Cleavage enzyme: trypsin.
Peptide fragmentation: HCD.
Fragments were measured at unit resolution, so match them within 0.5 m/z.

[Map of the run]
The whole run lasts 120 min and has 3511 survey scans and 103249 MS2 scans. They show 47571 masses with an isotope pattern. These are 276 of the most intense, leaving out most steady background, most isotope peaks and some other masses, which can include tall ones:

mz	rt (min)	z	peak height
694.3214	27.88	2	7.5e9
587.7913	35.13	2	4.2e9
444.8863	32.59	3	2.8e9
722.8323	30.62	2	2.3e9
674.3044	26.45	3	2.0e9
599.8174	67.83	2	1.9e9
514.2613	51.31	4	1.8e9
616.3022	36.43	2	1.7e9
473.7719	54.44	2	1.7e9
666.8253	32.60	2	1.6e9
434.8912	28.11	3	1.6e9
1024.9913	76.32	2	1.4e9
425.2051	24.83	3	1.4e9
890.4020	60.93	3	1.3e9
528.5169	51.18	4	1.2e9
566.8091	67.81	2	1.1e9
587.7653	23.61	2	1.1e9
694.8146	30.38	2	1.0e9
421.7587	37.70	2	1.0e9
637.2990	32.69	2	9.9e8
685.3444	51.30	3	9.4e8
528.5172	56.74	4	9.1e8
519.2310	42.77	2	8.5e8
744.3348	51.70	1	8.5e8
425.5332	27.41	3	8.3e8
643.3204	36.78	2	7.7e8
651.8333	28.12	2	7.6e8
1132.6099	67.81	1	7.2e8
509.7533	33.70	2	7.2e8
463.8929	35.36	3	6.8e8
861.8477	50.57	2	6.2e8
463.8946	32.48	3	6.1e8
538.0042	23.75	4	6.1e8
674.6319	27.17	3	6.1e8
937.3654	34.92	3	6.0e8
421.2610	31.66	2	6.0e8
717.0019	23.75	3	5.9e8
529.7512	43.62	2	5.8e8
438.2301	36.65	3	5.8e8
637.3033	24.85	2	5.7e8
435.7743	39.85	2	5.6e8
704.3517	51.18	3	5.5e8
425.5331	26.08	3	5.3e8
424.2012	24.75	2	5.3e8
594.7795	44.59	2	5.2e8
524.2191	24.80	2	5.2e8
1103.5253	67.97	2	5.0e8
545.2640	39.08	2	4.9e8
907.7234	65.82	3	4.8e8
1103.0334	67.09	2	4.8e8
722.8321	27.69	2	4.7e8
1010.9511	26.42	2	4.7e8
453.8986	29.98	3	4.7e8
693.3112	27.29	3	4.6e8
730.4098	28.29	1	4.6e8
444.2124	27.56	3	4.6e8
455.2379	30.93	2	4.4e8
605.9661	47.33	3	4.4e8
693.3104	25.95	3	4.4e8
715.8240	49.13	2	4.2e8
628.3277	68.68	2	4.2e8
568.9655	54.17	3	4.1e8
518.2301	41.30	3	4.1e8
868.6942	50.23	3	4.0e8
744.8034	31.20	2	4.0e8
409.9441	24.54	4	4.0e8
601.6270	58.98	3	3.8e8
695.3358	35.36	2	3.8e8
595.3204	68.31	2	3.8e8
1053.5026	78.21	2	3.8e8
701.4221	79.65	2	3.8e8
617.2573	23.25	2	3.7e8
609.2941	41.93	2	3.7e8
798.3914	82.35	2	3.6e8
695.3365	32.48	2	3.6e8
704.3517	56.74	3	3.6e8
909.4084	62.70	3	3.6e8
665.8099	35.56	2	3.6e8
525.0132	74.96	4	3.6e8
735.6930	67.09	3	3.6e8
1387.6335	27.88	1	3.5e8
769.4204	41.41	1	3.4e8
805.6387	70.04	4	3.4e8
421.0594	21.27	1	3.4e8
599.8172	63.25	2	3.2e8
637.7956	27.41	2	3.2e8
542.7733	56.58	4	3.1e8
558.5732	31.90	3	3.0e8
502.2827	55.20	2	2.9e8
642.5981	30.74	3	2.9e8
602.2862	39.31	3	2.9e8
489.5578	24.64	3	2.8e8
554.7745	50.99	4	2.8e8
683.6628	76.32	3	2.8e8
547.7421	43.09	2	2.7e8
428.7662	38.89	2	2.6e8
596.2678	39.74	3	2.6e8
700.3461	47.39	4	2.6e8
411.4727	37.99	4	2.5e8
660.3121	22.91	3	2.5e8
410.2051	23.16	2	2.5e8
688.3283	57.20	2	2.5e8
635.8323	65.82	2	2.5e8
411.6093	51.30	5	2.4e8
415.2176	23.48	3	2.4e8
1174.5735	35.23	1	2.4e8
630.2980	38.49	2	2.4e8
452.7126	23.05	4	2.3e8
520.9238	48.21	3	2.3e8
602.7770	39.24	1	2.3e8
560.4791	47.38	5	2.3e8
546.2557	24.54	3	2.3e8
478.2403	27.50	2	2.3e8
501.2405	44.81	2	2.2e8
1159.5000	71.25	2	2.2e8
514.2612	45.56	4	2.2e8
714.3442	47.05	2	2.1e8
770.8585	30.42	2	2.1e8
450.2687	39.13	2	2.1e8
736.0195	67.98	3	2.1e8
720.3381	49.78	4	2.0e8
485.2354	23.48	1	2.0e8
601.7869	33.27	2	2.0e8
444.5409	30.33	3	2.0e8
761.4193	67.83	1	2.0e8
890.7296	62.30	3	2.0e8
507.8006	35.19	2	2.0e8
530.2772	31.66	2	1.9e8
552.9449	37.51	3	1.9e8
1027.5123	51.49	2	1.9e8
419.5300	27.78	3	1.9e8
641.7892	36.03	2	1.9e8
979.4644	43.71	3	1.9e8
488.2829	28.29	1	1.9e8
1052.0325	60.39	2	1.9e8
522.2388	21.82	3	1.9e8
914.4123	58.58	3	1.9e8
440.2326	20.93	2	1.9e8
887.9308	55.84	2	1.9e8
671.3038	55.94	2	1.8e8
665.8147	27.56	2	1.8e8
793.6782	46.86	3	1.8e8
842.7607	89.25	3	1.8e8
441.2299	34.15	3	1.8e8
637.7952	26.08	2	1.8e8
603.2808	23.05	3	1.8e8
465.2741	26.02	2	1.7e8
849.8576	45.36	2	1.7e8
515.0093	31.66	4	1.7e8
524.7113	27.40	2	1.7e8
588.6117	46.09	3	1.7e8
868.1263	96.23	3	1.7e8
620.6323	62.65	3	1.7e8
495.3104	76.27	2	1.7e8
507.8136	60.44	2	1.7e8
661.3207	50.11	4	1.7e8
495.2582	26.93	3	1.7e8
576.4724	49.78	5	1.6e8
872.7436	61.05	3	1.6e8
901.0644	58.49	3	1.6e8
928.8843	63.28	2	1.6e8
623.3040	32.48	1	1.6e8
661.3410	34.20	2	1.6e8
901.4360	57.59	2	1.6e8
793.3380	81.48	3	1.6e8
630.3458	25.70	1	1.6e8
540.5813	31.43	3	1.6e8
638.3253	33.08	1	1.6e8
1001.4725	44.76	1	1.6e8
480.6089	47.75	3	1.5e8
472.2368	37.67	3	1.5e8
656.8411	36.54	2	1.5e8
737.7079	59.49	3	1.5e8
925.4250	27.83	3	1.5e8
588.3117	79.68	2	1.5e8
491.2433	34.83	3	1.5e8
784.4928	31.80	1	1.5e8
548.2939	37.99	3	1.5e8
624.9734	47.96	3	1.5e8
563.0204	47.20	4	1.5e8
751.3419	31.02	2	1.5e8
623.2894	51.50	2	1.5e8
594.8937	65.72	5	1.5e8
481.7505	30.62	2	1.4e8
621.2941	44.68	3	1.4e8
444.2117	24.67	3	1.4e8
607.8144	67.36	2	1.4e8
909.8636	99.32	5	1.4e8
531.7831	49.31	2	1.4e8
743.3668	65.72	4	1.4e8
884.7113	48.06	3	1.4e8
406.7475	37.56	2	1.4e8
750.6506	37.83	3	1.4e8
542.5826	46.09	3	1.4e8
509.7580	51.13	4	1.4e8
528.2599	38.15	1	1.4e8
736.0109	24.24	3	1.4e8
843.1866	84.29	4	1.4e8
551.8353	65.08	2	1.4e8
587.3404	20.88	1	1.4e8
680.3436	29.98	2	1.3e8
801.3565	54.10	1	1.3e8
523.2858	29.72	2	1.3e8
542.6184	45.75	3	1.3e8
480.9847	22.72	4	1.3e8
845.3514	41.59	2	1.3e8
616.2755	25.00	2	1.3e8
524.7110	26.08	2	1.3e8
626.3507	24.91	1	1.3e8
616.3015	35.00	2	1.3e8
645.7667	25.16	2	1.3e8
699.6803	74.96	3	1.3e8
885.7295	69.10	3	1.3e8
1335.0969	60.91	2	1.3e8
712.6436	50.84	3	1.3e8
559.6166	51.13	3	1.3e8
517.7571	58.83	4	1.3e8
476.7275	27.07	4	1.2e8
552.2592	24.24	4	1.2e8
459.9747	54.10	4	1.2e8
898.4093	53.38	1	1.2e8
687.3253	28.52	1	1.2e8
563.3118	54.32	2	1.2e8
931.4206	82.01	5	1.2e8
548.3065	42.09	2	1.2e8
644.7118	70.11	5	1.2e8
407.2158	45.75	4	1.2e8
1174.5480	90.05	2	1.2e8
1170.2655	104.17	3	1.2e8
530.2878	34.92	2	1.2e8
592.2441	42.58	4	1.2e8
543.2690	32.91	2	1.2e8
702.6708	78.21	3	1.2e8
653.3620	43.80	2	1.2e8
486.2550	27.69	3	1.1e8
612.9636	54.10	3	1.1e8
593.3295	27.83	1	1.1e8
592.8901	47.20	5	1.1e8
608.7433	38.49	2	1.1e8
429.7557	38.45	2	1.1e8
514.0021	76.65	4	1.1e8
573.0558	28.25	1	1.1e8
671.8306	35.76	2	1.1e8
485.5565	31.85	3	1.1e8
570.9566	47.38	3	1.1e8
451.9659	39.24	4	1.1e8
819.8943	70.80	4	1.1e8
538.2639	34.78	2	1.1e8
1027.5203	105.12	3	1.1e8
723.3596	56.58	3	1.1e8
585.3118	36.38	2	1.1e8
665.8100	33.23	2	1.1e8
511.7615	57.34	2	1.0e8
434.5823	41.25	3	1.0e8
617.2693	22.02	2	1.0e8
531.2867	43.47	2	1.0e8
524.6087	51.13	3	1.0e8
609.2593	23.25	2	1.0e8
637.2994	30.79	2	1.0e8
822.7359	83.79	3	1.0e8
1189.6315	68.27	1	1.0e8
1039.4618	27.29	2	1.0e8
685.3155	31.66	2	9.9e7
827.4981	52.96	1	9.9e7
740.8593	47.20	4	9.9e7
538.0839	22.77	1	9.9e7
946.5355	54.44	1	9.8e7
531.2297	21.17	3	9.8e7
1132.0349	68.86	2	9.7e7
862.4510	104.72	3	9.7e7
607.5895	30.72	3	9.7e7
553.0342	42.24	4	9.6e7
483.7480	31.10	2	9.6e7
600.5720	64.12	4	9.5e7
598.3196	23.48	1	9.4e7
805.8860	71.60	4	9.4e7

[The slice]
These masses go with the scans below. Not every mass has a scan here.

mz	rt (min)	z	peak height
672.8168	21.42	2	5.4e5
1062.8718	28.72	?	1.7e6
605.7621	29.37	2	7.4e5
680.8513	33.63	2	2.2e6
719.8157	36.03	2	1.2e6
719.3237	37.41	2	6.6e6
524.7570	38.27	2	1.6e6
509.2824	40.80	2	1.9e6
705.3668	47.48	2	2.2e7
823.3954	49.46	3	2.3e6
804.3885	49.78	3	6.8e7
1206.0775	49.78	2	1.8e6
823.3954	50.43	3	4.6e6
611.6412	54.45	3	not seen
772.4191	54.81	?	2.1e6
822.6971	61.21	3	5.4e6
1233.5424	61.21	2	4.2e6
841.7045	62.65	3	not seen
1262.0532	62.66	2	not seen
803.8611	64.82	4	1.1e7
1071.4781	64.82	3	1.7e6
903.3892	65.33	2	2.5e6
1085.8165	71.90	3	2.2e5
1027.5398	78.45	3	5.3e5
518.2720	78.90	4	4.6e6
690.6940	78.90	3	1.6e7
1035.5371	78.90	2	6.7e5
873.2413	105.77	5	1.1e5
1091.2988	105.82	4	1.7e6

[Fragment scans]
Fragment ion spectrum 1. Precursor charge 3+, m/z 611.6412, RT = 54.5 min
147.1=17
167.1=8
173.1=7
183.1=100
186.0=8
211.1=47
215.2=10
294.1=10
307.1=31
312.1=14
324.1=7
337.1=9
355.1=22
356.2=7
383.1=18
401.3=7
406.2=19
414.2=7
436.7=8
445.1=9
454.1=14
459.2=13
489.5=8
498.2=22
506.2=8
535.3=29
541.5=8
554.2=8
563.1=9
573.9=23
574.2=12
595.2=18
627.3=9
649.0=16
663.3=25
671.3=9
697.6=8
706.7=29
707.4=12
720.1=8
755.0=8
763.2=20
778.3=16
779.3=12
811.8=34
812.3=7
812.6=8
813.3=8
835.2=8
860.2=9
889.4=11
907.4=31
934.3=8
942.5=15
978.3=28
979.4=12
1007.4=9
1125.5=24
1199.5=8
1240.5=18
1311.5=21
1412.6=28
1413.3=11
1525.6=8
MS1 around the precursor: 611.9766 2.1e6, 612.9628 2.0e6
Fragment matches:
mz,ion
147.1,y1 +K
307.1,y2 +C[Carbamidomethyl]
406.2,y3 +V
535.3,y4 +E
663.3,y5 +K
778.3,y6 +D
907.4,y7 +E
454.1,y7^2
978.3,y8 +A
489.5,y8^2
1125.5,y9 +F
563.1,y9^2
1240.5,y10 +D
414.2,y10^3
1311.5,y11 +A
1412.6,y12 +T
706.7,y12^2
1525.6,y13 +L
763.2,y13^2
811.8,y14^2 +P
541.5,y14^3
860.2,y15^2 +P
573.9,y15^3
211.1,b2 +LP
889.4,y7-H2O
554.2,y9-H2O^2
697.6,y12-H2O^2
183.1,a2
755.0,b14-H2O^2 or y13-NH3^2
979.4,y8 iso1
Rank 1: LPPLTADFAEDKEVC[Carbamidomethyl]K (confidence 99%)

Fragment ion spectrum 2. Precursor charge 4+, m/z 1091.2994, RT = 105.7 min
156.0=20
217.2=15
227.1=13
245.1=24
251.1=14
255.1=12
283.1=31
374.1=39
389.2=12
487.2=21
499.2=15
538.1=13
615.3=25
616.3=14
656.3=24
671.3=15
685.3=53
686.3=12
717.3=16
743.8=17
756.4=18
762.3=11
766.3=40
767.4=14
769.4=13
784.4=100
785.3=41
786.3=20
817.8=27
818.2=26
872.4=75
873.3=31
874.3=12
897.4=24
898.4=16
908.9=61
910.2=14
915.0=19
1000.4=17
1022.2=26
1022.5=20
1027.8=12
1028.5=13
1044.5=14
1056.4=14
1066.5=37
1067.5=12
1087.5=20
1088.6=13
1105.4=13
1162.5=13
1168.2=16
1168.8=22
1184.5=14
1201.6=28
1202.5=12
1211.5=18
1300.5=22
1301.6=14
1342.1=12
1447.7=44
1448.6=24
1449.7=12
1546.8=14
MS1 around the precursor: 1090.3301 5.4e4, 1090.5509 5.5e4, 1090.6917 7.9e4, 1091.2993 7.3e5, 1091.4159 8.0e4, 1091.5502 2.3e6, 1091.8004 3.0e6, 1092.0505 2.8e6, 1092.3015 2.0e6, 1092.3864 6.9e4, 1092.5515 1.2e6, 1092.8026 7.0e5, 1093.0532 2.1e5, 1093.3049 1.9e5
Fragment matches:
mz,ion
156.0,y1 +H
227.1,y2 +A
374.1,y3 +F
872.4,y7
1000.4,y8 +K
1087.5,y9 +S
1201.6,y10 +N
1300.5,y11 +V
1447.7,y12 +F
1546.8,y13 +V
1105.4,y18^2
1162.5,y19^2 +L
1211.5,y20^2 +V
1342.1,y22^2 +FL
251.1,b2 +LH
538.1,b5 +TDA
685.3,b6 +F
784.4,b7 +V
1066.5,b10 +PGQ
1184.5,y10-NH3
766.3,b7-H2O
756.4,a7
686.3,b6 iso1
767.4,b7-H2O iso1
785.3,b7 iso1
873.3,y7 iso1
1067.5,b10 iso1
1088.6,y9 iso1
1202.5,y10 iso1
1301.6,y11 iso1
1448.6,y12 iso1
Rank 1: LHTDAFVPGQPFELQFLVLENEYQVFVNSKPIC[Carbamidomethyl]QFAH (confidence 98%)

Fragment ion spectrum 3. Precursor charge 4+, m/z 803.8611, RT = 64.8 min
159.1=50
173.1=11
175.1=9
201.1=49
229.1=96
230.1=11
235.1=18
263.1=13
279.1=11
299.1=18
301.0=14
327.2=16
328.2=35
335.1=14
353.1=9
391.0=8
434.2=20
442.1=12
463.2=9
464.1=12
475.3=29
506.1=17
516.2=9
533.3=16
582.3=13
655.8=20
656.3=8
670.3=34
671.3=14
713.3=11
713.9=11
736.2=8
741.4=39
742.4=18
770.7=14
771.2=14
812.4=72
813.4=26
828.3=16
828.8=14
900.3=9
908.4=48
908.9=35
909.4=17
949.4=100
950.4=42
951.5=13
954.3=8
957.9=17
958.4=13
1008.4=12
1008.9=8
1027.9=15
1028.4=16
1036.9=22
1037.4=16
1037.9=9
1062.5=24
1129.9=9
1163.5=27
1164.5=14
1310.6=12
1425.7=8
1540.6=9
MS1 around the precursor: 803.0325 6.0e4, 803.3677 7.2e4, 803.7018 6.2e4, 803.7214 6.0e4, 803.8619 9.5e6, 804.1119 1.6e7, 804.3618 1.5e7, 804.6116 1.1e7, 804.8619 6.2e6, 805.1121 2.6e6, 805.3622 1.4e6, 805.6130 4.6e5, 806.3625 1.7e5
Fragment matches:
mz,ion
175.1,y1 +R
335.1,y2 +C[Carbamidomethyl]
434.2,y3 +V
533.3,y4 +V
670.3,y5 +H
741.4,y6 +A
812.4,y7 +A
949.4,y8 +H
475.3,y8^2
1062.5,y9 +I
1163.5,y10 +T
582.3,y10^2
1310.6,y11 +F
656.3,y11^2
1425.7,y12 +D
713.3,y12^2
828.8,y14^2 +DD
908.9,y15^2 +C[Carbamidomethyl]
957.9,y16^2 +V
1008.4,y17^2 +T
1036.9,y18^2 +G
1129.9,y19^2 +W
229.1,b2 +VE
328.2,b3 +V
954.3,b8
516.2,y4-NH3
201.1,a2
463.2,a4
1540.6,y13 or b13-NH3
159.1,immonium W
671.3,y5 iso1
742.4,y6 iso1
813.4,y7 iso1
950.4,y8 iso1
1164.5,y10 iso1
Rank 1: VEVYYDGQWGTVC[Carbamidomethyl]DDDFTIHAAHVVC[Carbamidomethyl]R (confidence 99%)

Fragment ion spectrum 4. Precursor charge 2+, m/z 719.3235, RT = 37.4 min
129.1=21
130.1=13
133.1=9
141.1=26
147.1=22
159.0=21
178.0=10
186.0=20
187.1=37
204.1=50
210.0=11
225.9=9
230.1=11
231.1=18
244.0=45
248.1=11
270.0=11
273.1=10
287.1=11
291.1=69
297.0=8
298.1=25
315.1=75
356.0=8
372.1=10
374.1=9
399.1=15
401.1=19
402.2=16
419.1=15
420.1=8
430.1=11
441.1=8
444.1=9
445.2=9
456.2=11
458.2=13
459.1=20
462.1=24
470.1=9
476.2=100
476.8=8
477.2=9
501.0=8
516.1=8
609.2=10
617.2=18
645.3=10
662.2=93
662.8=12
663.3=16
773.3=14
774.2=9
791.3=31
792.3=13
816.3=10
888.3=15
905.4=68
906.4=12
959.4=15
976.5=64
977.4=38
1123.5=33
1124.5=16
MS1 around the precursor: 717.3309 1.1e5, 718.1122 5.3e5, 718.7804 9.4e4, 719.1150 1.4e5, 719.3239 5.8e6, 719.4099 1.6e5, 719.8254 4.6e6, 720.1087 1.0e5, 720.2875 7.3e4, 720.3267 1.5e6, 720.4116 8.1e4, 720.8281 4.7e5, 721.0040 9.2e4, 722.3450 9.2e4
Fragment matches:
mz,ion
147.1,y1 +K
204.1,y2 +G
291.1,y3 +S
419.1,y4 +Q
476.2,y5 +G
662.2,y6 +W
791.3,y7 +E
905.4,y8 +N
976.5,y9 +A
1123.5,y10 +F
187.1,b2 +AD
315.1,b3 +Q
462.1,b4 +F
129.1,y1-H2O
186.0,y2-H2O
401.1,y4-H2O
458.2,y5-H2O
459.1,y5-NH3
645.3,y6-NH3
959.4,y9-NH3
297.0,b3-H2O
298.1,b3-NH3
444.1,b4-H2O
516.1,b5-NH3
287.1,a3
792.3,y7 iso1
906.4,y8 iso1
977.4,y9 iso1
1124.5,y10 iso1
Rank 1: ADQFANEWGQSGK (confidence 99%)

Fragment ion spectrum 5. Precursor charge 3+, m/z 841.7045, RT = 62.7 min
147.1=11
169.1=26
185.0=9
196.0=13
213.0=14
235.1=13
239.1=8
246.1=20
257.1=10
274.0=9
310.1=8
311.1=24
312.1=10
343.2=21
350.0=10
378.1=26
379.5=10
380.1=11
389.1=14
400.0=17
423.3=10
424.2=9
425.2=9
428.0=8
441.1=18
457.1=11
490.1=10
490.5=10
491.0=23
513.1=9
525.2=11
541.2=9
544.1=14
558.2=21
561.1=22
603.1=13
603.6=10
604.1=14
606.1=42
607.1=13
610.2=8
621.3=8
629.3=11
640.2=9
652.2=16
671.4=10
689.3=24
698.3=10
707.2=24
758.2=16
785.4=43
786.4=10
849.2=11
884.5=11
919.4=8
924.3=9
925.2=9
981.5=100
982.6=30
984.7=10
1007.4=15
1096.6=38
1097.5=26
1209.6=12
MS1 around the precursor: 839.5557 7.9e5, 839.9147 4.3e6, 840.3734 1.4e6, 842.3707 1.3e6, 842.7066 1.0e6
Fragment matches:
mz,ion
147.1,y1 +K
246.1,y2 +V
343.2,y3 +P
457.1,y4 +N
558.2,y5 +T
671.4,y6 +I
785.4,y7 +N
884.5,y8 +V
981.5,y9 +P
1096.6,y10 +D
1209.6,y11 +L
378.1,b2 +[Carbamidomethyl]-C[Carbamidomethyl]C[Carbamidomethyl]
491.0,b3 +L
606.1,b4 +D
707.2,b5 +T
924.3,b7 +C[Carbamidomethyl]G
541.2,y5-NH3
849.2,b6-H2O
350.0,a2
607.1,b4 iso1
786.4,y7 iso1
982.6,y9 iso1
1097.5,y10 iso1
Rank 1: [Carbamidomethyl]-C[Carbamidomethyl]C[Carbamidomethyl]LDTC[Carbamidomethyl]GTEC[Carbamidomethyl]LDPVNITNPVK (confidence 90%)

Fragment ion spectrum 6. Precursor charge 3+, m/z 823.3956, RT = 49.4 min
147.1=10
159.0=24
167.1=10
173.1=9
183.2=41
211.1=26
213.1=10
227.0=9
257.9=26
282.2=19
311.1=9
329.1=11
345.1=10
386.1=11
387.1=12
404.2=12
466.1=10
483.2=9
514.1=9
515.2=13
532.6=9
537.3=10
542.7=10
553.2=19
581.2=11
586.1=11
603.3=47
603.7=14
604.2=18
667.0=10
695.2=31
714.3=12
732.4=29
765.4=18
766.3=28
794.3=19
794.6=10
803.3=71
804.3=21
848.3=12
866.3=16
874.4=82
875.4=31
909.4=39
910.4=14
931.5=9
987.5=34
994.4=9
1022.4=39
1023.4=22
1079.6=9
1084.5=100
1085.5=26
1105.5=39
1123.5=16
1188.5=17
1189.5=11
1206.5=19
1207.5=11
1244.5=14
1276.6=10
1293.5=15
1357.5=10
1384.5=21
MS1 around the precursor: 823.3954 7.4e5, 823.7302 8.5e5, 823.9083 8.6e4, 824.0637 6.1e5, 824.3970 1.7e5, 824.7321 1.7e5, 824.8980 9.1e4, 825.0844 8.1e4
Fragment matches:
mz,ion
147.1,y1 +K
404.2,y3 +QE
603.3,y5 +AQ
732.4,y6 +E
803.3,y7 +A
874.4,y8 +A
987.5,y9 +L
1084.5,y10 +P
542.7,y10^2
1244.5,y11 +C[Carbamidomethyl]
794.6,y22^3
159.0,b2 +SA
329.1,b4 +VA
386.1,b5 +G
695.2,b7 +DH[Carbamidomethyl]
794.3,b8 +V
909.4,b9 +D
1022.4,b10 +L
1123.5,b11 +T
1384.5,b13 +TC[Carbamidomethyl]
387.1,y3-NH3
515.2,y4-NH3
311.1,b4-H2O
483.2,b6-H2O
553.2,b11-H2O^2
1206.5,b12-H2O
603.7,b12-H2O^2
766.3,a8
994.4,a10
714.3,y6-H2O or y19^3
804.3,y7 iso1
875.4,y8 iso1
910.4,b9 iso1
1023.4,b10 iso1
1085.5,y10 iso1
1207.5,b12-H2O iso1
Rank 1: SAVAGDH[Carbamidomethyl]VDLTTC[Carbamidomethyl]PLAAEAQQEK (confidence 65%); SAVAGD[Carbamidomethyl]HVDLTTC[Carbamidomethyl]PLAAEAQQEK (confidence 5%); something else (confidence 30%)
Positional isomers that this scan does not fully resolve.

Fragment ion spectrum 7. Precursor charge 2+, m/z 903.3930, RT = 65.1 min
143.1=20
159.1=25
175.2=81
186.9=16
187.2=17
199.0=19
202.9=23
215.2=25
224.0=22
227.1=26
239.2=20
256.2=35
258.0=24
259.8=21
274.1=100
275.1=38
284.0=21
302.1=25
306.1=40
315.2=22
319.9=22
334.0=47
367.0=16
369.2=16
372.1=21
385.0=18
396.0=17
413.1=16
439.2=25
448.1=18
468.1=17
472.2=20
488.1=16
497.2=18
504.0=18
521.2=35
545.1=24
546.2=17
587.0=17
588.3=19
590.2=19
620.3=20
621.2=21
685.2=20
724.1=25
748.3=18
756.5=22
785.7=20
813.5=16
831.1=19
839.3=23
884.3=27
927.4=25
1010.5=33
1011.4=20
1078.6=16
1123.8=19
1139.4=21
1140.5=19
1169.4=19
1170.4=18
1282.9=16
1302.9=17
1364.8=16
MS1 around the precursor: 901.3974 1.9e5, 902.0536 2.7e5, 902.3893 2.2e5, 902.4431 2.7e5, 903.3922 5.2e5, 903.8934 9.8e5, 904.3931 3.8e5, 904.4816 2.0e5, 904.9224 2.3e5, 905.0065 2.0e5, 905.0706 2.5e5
Fragment matches:
mz,ion
521.2,y4
839.3,y7 +FGN
1010.5,y9 +NG
1139.4,y10 +E
302.1,b2 +DW
504.0,b4 +SD
284.0,b2-H2O
274.1,a2
159.1,immonium W
1011.4,y9 iso1
1140.5,y10 iso1
Rank 1: DWSDYENGFGNFVQK (confidence 99%)

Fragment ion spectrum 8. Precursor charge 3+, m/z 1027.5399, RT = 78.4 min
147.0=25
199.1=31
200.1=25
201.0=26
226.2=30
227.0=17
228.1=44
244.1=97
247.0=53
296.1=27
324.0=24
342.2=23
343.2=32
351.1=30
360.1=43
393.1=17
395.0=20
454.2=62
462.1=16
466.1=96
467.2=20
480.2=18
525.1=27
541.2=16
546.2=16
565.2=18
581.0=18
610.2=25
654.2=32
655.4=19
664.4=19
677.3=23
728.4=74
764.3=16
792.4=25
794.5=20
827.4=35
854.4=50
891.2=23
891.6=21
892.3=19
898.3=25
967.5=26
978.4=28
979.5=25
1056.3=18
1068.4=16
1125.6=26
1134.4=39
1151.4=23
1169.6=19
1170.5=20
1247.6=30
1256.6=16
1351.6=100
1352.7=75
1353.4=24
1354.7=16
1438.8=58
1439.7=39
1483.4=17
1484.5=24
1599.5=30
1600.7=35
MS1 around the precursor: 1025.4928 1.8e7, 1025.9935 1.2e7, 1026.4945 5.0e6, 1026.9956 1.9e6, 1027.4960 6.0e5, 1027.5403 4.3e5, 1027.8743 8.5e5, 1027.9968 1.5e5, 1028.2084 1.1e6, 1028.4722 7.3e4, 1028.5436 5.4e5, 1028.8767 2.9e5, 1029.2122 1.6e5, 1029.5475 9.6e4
Fragment matches:
mz,ion
147.0,y1 +K
244.1,y2 +P
454.2,y4 +PL
525.1,y5 +A
654.2,y6 +E
854.4,y8 +TV
967.5,y9 +L
1068.4,y10 +T
1125.6,y11 +G
1351.6,y13 +PE
1438.8,y14 +S
728.4,b7
1169.6,b11
978.4,b19^2
226.2,y2-H2O
247.0,b2-H2O
360.1,b3-H2O
1151.4,b11-H2O
1352.7,y13 iso1
1439.7,y14 iso1
Rank 1: YTLPPGVDPTQVSSSLSPEGTLTVEAPLPK (confidence 90%)

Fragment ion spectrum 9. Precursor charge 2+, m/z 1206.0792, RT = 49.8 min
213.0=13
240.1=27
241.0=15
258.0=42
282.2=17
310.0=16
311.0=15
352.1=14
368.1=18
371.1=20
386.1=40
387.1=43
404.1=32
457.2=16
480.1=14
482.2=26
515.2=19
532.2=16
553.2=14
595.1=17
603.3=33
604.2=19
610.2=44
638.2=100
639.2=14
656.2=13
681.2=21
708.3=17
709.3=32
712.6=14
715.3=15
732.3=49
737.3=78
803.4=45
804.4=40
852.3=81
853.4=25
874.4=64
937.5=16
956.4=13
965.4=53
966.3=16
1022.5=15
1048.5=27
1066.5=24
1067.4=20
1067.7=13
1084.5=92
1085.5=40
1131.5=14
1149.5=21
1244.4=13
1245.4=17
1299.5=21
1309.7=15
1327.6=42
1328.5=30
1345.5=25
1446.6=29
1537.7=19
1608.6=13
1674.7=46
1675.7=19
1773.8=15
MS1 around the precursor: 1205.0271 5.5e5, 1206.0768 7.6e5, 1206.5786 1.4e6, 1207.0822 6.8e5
Fragment matches:
mz,ion
404.1,y3 +QEK
532.2,y4 +Q
603.3,y5 +A
732.3,y6 +E
803.4,y7 +A
874.4,y8 +A
1084.5,y10 +PL
1244.4,y11 +C[Carbamidomethyl]
1345.5,y12 +T
1446.6,y13 +T
1674.7,y15 +DL
1773.8,y16 +V
956.4,y17^2 +H
258.0,b3 +SAV
386.1,b5 +AG
638.2,b7 +DH
737.3,b8 +V
852.3,b9 +D
965.4,b10 +L
1066.5,b11 +T
1327.6,b13 +TC[Carbamidomethyl]
1537.7,b15 +PL
1608.6,b16 +A
387.1,y3-NH3
515.2,y4-NH3
715.3,y6-NH3
240.1,b3-H2O
368.1,b5-H2O
1048.5,b11-H2O
1149.5,b12-H2O
610.2,a7
709.3,a8
937.5,a10
1299.5,a13
639.2,b7 iso1
853.4,b9 iso1
966.3,b10 iso1
1067.4,b11 iso1
1085.5,y10 iso1
1675.7,y15 iso1
Rank 1: SAVAGDHVDLTTC[Carbamidomethyl]PLAAEAQQEK (confidence 99%)

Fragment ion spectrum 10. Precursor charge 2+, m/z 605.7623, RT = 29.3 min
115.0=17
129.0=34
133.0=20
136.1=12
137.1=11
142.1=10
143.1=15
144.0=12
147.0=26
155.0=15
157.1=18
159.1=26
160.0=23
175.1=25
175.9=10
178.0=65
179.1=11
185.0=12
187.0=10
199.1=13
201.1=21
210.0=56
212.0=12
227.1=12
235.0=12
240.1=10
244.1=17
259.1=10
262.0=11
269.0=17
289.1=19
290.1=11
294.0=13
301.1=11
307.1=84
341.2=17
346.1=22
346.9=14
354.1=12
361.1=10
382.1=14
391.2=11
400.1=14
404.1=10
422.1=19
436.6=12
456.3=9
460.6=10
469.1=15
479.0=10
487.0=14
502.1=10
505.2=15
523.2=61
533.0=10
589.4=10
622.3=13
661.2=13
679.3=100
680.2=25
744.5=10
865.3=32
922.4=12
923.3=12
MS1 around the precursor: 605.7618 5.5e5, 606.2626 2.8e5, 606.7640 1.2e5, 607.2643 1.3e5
Fragment matches:
mz,ion
307.1,y2 +C[Carbamidomethyl]K
422.1,y3 +D
523.2,y4 +T
622.3,y5 +V
679.3,y6 +G
865.3,y7 +W
922.4,y8 +G
175.1,b2 +SS
289.1,b3 +N
346.1,b4 +G
129.0,y1-H2O
404.1,y3-H2O
505.2,y4-H2O
157.1,b2-H2O
147.0,y1 or a2
159.1,immonium W
680.2,y6 iso1
Rank 1: SSNGWGVTDC[Carbamidomethyl]K (confidence 99%)

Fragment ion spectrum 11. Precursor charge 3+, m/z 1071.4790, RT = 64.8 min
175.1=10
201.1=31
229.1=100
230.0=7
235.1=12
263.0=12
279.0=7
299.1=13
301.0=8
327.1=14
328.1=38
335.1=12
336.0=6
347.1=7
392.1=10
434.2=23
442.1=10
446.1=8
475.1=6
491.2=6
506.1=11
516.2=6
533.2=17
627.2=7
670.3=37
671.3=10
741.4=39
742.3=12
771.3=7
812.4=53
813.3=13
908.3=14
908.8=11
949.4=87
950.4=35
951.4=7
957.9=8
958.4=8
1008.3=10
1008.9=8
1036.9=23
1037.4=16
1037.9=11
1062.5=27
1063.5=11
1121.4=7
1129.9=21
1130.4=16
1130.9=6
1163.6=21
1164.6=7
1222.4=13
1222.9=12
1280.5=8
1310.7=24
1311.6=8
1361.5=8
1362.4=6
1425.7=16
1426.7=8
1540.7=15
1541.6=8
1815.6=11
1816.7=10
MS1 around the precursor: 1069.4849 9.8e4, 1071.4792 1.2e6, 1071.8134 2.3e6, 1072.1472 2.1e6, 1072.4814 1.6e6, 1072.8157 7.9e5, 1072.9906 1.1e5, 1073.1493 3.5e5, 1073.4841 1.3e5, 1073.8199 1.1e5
The same neutral mass as scan 3, in a different charge state and at about the same time. Shared peaks include that scan's y9, y10, y11, y12, y15^2, y17^2, y18^2 and y19^2.
Fragment matches:
mz,ion
175.1,y1 +R
335.1,y2 +C[Carbamidomethyl]
434.2,y3 +V
533.2,y4 +V
670.3,y5 +H
741.4,y6 +A
812.4,y7 +A
949.4,y8 +H
475.1,y8^2
1062.5,y9 +I
1163.6,y10 +T
1310.7,y11 +F
1425.7,y12 +D
1540.7,y13 +D
1815.6,y15 +C[Carbamidomethyl]D
908.8,y15^2
958.4,y16^2 +V
1008.3,y17^2 +T
1036.9,y18^2 +G
1129.9,y19^2 +W
1222.4,y21^2 +GQ
1361.5,y23^2 +YD
229.1,b2 +VE
328.1,b3 +V
491.2,b4 +Y
516.2,y4-NH3
201.1,a2
1280.5,b11-H2O or y22^2
671.3,y5 iso1
742.3,y6 iso1
813.3,y7 iso1
950.4,y8 iso1
1063.5,y9 iso1
1164.6,y10 iso1
1311.6,y11 iso1
1426.7,y12 iso1
1541.6,y13 iso1
1816.7,y15 iso1
Rank 1: VEVYYDGQWGTVC[Carbamidomethyl]DDDFTIHAAHVVC[Carbamidomethyl]R (confidence 99%)

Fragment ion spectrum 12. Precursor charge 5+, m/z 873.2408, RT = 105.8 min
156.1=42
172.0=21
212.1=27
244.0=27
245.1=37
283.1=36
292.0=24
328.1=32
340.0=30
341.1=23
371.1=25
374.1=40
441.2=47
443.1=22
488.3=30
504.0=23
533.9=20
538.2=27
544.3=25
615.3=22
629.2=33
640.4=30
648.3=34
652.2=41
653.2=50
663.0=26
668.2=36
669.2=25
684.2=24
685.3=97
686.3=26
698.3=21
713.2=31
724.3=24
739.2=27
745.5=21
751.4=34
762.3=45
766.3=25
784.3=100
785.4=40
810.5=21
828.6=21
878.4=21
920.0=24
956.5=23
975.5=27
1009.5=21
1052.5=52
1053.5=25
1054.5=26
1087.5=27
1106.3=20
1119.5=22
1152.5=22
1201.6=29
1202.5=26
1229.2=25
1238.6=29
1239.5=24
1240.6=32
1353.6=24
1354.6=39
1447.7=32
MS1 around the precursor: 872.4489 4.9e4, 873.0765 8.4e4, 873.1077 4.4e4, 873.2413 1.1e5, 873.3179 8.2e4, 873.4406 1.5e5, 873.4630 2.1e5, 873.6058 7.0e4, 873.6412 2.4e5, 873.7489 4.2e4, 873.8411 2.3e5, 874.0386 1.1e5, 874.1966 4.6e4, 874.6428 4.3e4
Same neutral mass as scan 2, at another charge and at about the same time. Shared peaks include that scan's b5, b6, b7, y1, y3, y9, y10 and y12.
Fragment matches:
mz,ion
156.1,y1 +H
374.1,y3 +FA
1087.5,y9
544.3,y9^2
1201.6,y10 +N
1447.7,y12 +FV
724.3,y12^2
538.2,b5
685.3,b6 +F
784.3,b7 +V
441.2,b8^2 +P
533.9,b10^2 +GQ
766.3,b7-H2O
686.3,b6 iso1
785.4,b7 iso1
1202.5,y10 iso1
Rank 1: LHTDAFVPGQPFELQFLVLENEYQVFVNSKPIC[Carbamidomethyl]QFAH (confidence 90%)

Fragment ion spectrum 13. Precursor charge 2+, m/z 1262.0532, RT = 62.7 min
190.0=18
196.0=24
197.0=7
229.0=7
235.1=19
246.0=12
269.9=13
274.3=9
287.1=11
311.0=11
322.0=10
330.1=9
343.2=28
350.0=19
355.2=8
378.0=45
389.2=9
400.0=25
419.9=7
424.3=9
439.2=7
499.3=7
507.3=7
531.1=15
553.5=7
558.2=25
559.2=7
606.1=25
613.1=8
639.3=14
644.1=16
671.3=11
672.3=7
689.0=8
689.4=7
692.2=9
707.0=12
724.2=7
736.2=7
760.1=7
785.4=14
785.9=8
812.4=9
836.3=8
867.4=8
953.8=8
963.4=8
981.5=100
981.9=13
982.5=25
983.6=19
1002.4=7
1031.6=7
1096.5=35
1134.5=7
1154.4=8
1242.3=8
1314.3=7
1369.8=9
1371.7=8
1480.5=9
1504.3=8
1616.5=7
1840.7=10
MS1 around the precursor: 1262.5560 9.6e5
The same neutral mass as scan 5, at another charge and at about the same time. Recurring here: scan 5's b4, y2, y3, y5, y6, y7, y9 and y10.
Fragment matches:
mz,ion
246.0,y2 +VK
343.2,y3 +P
558.2,y5 +TN
671.3,y6 +I
785.4,y7 +N
981.5,y9 +PV
1096.5,y10 +D
1369.8,y12 +C[Carbamidomethyl]L
378.0,b2 +[Carbamidomethyl]-C[Carbamidomethyl]C[Carbamidomethyl]
606.1,b4 +LD
1154.4,b9
1314.3,b10 +C[Carbamidomethyl]
229.0,y2-NH3
439.2,y4-H2O
190.0,a1
350.0,a2
867.4,y8-NH3 or b6
559.2,y5 iso1
Rank 1: [Carbamidomethyl]-C[Carbamidomethyl]C[Carbamidomethyl]LDTC[Carbamidomethyl]GTEC[Carbamidomethyl]LDPVNITNPVK (confidence 90%)

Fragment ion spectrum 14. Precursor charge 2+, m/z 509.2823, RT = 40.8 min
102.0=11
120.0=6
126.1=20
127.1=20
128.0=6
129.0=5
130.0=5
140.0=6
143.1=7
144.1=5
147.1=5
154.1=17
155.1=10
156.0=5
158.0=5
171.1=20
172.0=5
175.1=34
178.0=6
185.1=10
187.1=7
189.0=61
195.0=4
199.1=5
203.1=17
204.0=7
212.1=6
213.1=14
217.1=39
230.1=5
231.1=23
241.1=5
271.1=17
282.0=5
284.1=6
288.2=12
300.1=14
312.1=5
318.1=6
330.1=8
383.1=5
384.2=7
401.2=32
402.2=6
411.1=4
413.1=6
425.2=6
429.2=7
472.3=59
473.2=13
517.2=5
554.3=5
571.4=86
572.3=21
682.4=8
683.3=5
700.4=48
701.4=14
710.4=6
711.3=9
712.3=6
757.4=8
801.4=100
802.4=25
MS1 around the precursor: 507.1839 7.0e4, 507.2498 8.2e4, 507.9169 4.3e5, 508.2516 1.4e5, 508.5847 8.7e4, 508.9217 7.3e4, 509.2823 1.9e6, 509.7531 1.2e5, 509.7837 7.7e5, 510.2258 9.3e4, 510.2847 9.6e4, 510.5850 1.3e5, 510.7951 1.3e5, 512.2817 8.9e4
Fragment matches:
mz,ion
175.1,y1 +R
288.2,y2 +I
472.3,y4 +AL
571.4,y5 +V
700.4,y6 +E
801.4,y7 +T
217.1,b2 +SE
318.1,b3 +T
158.0,y1-NH3
271.1,y2-NH3
384.2,y3-NH3
554.3,y5-NH3
682.4,y6-H2O
199.1,b2-H2O
300.1,b3-H2O
429.2,b4-H2O
189.0,a2
401.2,y3 or y7^2
473.2,y4 iso1
572.3,y5 iso1
701.4,y6 iso1
802.4,y7 iso1
Rank 1: SETEVALIR (confidence 99%)

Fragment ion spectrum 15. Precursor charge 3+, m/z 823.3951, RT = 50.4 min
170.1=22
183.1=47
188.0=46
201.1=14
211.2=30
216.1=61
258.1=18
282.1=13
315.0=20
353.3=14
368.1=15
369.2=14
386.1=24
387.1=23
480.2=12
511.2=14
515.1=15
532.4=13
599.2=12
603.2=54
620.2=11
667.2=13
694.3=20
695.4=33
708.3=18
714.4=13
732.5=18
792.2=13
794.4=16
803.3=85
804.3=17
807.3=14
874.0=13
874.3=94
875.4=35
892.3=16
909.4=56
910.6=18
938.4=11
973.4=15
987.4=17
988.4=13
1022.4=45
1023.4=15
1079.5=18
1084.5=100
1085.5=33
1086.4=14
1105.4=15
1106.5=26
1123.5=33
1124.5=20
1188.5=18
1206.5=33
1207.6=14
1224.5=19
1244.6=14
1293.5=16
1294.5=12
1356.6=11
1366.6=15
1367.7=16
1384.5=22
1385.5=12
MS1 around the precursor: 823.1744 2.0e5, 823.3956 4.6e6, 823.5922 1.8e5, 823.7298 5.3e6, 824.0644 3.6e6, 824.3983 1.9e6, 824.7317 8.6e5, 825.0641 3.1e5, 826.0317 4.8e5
Fragment matches:
mz,ion
603.2,y5
803.3,y7 +AE
874.3,y8 +A
987.4,y9 +L
1084.5,y10 +P
1244.6,y11 +C[Carbamidomethyl]
216.1,b2 +[Carbamidomethyl]-SA
315.0,b3 +V
386.1,b4 +A
794.4,b8
909.4,b9 +D
1022.4,b10 +L
1123.5,b11 +T
1224.5,b12 +T
1384.5,b13 +C[Carbamidomethyl]
258.1,y2-H2O
368.1,b4-H2O
1366.6,b13-H2O
188.0,a2
667.2,a7
695.4,b7 or y19^3
732.5,b14-H2O^2 or y6
804.3,y7 iso1
875.4,y8 iso1
910.6,b9 iso1
988.4,y9 iso1
1023.4,b10 iso1
1085.5,y10 iso1
1124.5,b11 iso1
1385.5,b13 iso1
Rank 1: [Carbamidomethyl]-SAVAGDHVDLTTC[Carbamidomethyl]PLAAEAQQEK (confidence 30%); something else (confidence 70%)

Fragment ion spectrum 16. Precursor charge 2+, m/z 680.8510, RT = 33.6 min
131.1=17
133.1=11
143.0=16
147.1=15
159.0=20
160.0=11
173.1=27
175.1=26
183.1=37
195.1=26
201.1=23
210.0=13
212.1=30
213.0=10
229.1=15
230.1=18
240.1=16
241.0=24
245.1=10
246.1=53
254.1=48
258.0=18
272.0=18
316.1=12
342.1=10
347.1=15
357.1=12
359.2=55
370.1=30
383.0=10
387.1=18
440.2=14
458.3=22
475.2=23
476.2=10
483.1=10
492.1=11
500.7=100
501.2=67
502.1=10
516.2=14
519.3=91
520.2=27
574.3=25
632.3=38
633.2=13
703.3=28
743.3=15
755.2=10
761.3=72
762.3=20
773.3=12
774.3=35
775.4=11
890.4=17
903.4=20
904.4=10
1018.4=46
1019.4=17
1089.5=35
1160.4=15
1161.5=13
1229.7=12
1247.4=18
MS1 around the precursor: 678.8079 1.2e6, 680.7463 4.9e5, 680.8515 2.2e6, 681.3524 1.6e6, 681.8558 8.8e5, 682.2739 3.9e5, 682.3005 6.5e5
Fragment matches:
mz,ion
147.1,y1 +K
246.1,y2 +V
347.1,y3 +T
475.2,y4 +Q
574.3,y5 +V
703.3,y6 +E
774.3,y7 +A
903.4,y8 +E
1018.4,y9 +D
1089.5,y10 +A
1160.4,y11 +A
1247.4,y12 +S
201.1,b2 +IS
272.0,b3 +A
229.1,y2-NH3
183.1,b2-H2O
254.1,b3-H2O
440.2,b5-H2O
173.1,a2
458.3,b5 or y4-NH3
775.4,y7 iso1
904.4,y8 iso1
1019.4,y9 iso1
1161.5,y11 iso1
Rank 1: ISAADEAEVQTVK (confidence 99%)

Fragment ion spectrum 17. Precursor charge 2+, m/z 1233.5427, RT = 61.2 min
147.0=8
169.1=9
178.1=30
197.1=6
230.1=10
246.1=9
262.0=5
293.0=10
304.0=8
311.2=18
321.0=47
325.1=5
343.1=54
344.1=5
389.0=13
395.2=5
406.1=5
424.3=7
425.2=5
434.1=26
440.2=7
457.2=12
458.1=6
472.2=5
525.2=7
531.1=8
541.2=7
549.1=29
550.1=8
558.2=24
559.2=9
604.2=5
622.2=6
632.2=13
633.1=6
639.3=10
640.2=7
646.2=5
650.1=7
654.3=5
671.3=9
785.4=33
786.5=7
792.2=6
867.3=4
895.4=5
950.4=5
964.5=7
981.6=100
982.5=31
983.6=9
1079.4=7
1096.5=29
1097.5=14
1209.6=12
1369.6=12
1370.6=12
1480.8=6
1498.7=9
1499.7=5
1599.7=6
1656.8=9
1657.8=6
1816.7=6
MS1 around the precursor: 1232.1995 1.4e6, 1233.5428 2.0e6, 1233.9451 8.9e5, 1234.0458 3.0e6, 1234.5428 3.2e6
Compared with scan 5, the neutral mass is about 57.02 Da lighter. Shared peaks include that scan's y3, y4, y5, y6, y7, y9, y10 and y11. Shifted by that mass: scan 5's b2 to 321.0, b3 to 434.1, b4 to 549.1, b5 to 650.1, b7 to 867.3.
Fragment matches:
mz,ion
147.0,y1 +K
246.1,y2 +V
343.1,y3 +P
457.2,y4 +N
558.2,y5 +T
671.3,y6 +I
785.4,y7 +N
981.6,y9 +PV
1096.5,y10 +D
1209.6,y11 +L
1369.6,y12 +C[Carbamidomethyl]
1498.7,y13 +E
1599.7,y14 +T
1656.8,y15 +G
1816.7,y16 +C[Carbamidomethyl]
321.0,b2 +C[Carbamidomethyl]C[Carbamidomethyl]
434.1,b3 +L
549.1,b4 +D
650.1,b5 +T
867.3,b7 +C[Carbamidomethyl]G
325.1,y3-H2O
440.2,y4-NH3
541.2,y5-NH3
654.3,y6-NH3
964.5,y9-NH3
1480.8,y13-H2O
304.0,b2-NH3
531.1,b4-H2O
632.2,b5-H2O
792.2,b6-H2O
1079.4,b9-H2O
293.0,a2
406.1,a3
622.2,a5
550.1,b4 iso1
559.2,y5 iso1
786.5,y7 iso1
982.5,y9 iso1
1097.5,y10 iso1
1370.6,y12 iso1
1499.7,y13 iso1
1657.8,y15 iso1
Rank 1: C[Carbamidomethyl]C[Carbamidomethyl]LDTC[Carbamidomethyl]GTEC[Carbamidomethyl]LDPVNITNPVK (confidence 99%)

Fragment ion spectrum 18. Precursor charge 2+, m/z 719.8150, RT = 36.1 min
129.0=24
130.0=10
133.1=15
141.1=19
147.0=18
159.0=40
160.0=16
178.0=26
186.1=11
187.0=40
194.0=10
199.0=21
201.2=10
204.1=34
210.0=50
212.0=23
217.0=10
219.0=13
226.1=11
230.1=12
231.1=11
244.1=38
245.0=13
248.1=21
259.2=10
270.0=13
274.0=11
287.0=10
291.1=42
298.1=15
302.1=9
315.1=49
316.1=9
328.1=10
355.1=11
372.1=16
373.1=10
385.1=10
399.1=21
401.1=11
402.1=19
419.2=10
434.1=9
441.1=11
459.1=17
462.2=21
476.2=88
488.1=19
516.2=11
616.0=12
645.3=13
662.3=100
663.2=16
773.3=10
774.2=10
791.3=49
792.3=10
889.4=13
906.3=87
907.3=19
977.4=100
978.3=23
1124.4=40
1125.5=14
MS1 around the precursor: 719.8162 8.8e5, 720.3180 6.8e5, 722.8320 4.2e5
Relative to scan 4, this peptide measures about 0.98 Da heavier. Recurring here: that scan's b4, y1, y2, y3, y4, y5, y6 and y7.
Fragment matches:
mz,ion
147.0,y1 +K
204.1,y2 +G
291.1,y3 +S
419.2,y4 +Q
476.2,y5 +G
662.3,y6 +W
791.3,y7 +E
906.3,y8 +N[Deamidated]
977.4,y9 +A
1124.4,y10 +F
187.0,b2 +AD
315.1,b3 +Q
462.2,b4 +F
129.0,y1-H2O
186.1,y2-H2O
401.1,y4-H2O
402.1,y4-NH3
645.3,y6-NH3
773.3,y7-H2O
298.1,b3-NH3
516.2,b5-NH3
287.0,a3
434.1,a4
663.2,y6 iso1
792.3,y7 iso1
907.3,y8 iso1
978.3,y9 iso1
1125.5,y10 iso1
Rank 1: ADQFAN[Deamidated]EWGQSGK (confidence 95%)

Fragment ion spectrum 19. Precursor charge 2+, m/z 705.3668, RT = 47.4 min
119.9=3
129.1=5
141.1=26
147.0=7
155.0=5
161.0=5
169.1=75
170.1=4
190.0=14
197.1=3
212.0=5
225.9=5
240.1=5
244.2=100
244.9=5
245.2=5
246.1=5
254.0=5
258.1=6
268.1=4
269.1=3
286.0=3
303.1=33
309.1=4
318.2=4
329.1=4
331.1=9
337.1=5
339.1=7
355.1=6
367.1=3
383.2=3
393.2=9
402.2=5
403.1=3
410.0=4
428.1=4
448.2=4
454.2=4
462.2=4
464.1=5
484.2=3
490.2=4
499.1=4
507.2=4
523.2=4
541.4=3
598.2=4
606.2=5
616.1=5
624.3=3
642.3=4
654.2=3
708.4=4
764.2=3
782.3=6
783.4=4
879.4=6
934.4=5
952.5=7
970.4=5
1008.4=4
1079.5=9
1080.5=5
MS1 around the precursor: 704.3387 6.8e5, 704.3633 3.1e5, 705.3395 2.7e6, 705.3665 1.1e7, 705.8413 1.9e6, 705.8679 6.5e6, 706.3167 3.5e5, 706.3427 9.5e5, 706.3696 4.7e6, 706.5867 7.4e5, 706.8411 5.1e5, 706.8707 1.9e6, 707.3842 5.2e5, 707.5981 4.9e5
Fragment matches:
mz,ion
147.0,y2 +AG
244.2,y3 +P
598.2,y7
268.1,b3 +LGP
367.1,b4 +V
454.2,b5 +S
970.4,b11
129.1,y2-H2O
507.2,b6-H2O
952.5,b11-H2O
Rank 1: LGPVSAEGTTGPVPAG (confidence 99%)

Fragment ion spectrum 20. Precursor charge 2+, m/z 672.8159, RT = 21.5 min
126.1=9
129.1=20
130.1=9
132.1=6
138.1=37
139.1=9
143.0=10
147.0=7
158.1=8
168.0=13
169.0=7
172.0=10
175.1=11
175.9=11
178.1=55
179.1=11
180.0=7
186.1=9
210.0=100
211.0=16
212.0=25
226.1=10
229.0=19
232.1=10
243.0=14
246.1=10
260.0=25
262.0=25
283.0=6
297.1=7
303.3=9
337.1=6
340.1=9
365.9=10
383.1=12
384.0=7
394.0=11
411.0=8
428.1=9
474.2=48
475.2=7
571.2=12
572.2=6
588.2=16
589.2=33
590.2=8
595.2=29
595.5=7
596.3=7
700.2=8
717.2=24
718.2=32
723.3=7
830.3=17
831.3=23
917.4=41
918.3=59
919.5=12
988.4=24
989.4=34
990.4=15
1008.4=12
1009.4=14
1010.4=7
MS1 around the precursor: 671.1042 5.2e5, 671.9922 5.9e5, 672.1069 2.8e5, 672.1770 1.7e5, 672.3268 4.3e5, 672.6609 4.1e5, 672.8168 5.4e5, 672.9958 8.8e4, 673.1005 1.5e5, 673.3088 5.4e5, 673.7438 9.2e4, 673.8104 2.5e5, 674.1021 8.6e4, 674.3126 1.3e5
Fragment matches:
mz,ion
175.1,y1 +R
232.1,y2 +G
474.2,y5 +GNA
588.2,y6 +N
717.2,y7 +E
830.3,y8 +L
917.4,y9 +S
988.4,y10 +A
229.0,b3 +GGN
428.1,b5 +QA
158.1,y1-NH3
571.2,y6-NH3
700.2,y7-NH3
212.0,b3-NH3
340.1,b4-NH3
411.0,b5-NH3
475.2,y5 iso1
572.2,y6-NH3 iso1
Rank 1: GGNQASLENGNAGR (confidence 99%)

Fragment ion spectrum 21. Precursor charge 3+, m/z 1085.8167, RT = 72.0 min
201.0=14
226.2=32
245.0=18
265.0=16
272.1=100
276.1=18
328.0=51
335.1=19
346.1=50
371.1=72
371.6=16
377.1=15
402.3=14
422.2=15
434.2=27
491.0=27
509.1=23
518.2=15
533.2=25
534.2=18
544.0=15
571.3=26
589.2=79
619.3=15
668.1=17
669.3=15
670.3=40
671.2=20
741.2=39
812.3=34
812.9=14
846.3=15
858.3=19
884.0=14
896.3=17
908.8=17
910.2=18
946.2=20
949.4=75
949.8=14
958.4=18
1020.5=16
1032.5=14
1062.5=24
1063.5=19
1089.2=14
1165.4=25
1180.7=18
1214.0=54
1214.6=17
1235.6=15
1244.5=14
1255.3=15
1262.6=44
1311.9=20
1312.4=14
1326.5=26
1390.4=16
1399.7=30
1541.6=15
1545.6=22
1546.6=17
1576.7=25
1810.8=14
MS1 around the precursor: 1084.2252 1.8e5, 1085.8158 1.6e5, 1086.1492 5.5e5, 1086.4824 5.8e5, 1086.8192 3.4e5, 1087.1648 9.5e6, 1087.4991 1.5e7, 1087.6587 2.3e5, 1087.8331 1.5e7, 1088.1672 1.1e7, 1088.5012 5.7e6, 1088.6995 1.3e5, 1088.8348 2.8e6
Relative to scan 3, the neutral mass is about 43.01 Da heavier. Recurring here: that scan's y3, y4, y5, y6, y7, y8, y9 and y15^2. Moved by the same mass: scan 3's b2 to 272.1, b3 to 371.1.
Fragment matches:
mz,ion
335.1,y2 +C[Carbamidomethyl]R
434.2,y3 +V
533.2,y4 +V
670.3,y5 +H
741.2,y6 +A
812.3,y7 +A
949.4,y8 +H
1062.5,y9 +I
908.8,y15^2
958.4,y16^2 +V
272.1,b2 +[Carbamyl]-VE
371.1,b3 +V
858.3,b14^2
1541.6,b26^2
1165.4,b9-H2O
671.2,y5 iso1
1063.5,y9 iso1
Rank 1: [Carbamyl]-VEVYYDGQWGTVC[Carbamidomethyl]DDDFTIHAAHVVC[Carbamidomethyl]R (confidence 85%); something else (confidence 15%)

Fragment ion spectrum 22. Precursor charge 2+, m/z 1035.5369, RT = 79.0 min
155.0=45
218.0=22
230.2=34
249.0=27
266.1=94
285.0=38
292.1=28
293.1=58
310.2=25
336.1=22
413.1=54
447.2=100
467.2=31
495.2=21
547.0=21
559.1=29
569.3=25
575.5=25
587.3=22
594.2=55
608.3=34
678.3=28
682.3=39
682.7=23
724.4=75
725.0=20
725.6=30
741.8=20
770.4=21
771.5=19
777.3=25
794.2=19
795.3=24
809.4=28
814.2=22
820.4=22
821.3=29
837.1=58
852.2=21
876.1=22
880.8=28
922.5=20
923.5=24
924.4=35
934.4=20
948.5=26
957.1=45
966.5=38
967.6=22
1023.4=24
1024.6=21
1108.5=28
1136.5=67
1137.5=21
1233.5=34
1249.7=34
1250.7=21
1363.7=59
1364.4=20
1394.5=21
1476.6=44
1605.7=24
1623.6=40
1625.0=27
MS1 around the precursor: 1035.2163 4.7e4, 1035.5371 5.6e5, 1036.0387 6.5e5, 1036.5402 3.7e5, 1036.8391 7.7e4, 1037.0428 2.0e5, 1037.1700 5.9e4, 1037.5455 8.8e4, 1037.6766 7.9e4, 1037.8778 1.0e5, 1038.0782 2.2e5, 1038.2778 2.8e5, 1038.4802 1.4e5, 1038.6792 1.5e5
Fragment matches:
mz,ion
310.2,y2 +QY
447.2,y3 +H
594.2,y4 +F
821.3,y6 +NI
934.4,y7 +I
1233.5,y10 +EGI
230.2,b2 +TK
587.3,b5 +LED
724.4,b6 +H
837.1,b7 +L
966.5,b8 +E
1023.4,b9 +G
1136.5,b10 +I
1249.7,b11 +I
1363.7,b12 +N
682.3,b12^2
1476.6,b13 +I
1623.6,b14 +F
292.1,y2-H2O
569.3,b5-H2O
820.4,b7-NH3
948.5,b8-H2O
1605.7,b14-H2O
559.1,a5
809.4,a7
1108.5,a10
967.6,b8 iso1
1137.5,b10 iso1
1250.7,b11 iso1
Rank 1: TKLEDHLEGIINIFHQY (confidence 99%)

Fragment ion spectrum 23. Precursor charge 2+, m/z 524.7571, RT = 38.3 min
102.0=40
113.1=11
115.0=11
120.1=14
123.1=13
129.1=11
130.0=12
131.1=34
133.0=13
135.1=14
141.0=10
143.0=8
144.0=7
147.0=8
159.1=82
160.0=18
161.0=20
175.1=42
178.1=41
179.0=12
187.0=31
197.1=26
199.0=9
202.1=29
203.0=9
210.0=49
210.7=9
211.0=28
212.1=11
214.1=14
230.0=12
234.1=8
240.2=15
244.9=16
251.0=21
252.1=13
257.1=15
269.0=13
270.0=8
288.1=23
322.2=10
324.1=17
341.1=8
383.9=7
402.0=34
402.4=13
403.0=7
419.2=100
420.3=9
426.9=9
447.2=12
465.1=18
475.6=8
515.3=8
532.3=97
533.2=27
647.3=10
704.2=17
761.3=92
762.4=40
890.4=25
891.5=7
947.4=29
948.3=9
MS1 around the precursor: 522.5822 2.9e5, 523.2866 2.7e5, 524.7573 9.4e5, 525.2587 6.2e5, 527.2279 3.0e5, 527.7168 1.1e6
Fragment matches:
mz,ion
175.1,y1 +R
322.2,y2 +F
419.2,y3 +P
532.3,y4 +I
647.3,y5 +D
324.1,y5^2
704.2,y6 +G
761.3,y7 +G
890.4,y8 +E
947.4,y9 +G
159.1,b2 +TG
288.1,b3 +E
402.0,b5 +GG
141.0,b2-H2O
131.1,a2
120.1,immonium F
420.3,y3 iso1
533.2,y4 iso1
762.4,y7 iso1
891.5,y8 iso1
948.3,y9 iso1
Rank 1: TGEGGDIPFR (confidence 99%)

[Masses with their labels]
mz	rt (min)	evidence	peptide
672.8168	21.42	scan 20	GGNQASLENGNAGR
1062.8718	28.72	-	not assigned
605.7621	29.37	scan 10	SSNGWGVTDC[Carbamidomethyl]K
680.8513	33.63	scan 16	ISAADEAEVQTVK
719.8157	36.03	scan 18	ADQFAN[Deamidated]EWGQSGK
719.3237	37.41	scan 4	ADQFANEWGQSGK
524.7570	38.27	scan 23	TGEGGDIPFR
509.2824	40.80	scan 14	SETEVALIR
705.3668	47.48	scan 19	LGPVSAEGTTGPVPAG
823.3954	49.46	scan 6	SAVAGDH[Carbamidomethyl]VDLTTC[Carbamidomethyl]PLAAEAQQEK (uncertain)
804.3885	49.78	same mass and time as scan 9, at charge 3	SAVAGDHVDLTTC[Carbamidomethyl]PLAAEAQQEK
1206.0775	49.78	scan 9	SAVAGDHVDLTTC[Carbamidomethyl]PLAAEAQQEK
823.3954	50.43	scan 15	[Carbamidomethyl]-SAVAGDHVDLTTC[Carbamidomethyl]PLAAEAQQEK (only a guess)
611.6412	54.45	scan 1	LPPLTADFAEDKEVC[Carbamidomethyl]K
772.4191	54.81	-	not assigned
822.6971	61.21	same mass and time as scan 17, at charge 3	C[Carbamidomethyl]C[Carbamidomethyl]LDTC[Carbamidomethyl]GTEC[Carbamidomethyl]LDPVNITNPVK
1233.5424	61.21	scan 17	C[Carbamidomethyl]C[Carbamidomethyl]LDTC[Carbamidomethyl]GTEC[Carbamidomethyl]LDPVNITNPVK
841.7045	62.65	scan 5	[Carbamidomethyl]-C[Carbamidomethyl]C[Carbamidomethyl]LDTC[Carbamidomethyl]GTEC[Carbamidomethyl]LDPVNITNPVK
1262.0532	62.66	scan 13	[Carbamidomethyl]-C[Carbamidomethyl]C[Carbamidomethyl]LDTC[Carbamidomethyl]GTEC[Carbamidomethyl]LDPVNITNPVK
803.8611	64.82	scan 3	VEVYYDGQWGTVC[Carbamidomethyl]DDDFTIHAAHVVC[Carbamidomethyl]R
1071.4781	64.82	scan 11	VEVYYDGQWGTVC[Carbamidomethyl]DDDFTIHAAHVVC[Carbamidomethyl]R
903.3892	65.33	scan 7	DWSDYENGFGNFVQK
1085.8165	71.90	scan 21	[Carbamyl]-VEVYYDGQWGTVC[Carbamidomethyl]DDDFTIHAAHVVC[Carbamidomethyl]R
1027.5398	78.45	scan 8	YTLPPGVDPTQVSSSLSPEGTLTVEAPLPK
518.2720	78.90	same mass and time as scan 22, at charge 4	TKLEDHLEGIINIFHQY
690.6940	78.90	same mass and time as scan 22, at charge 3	TKLEDHLEGIINIFHQY
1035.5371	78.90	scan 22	TKLEDHLEGIINIFHQY
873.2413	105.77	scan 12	LHTDAFVPGQPFELQFLVLENEYQVFVNSKPIC[Carbamidomethyl]QFAH
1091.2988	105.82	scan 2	LHTDAFVPGQPFELQFLVLENEYQVFVNSKPIC[Carbamidomethyl]QFAH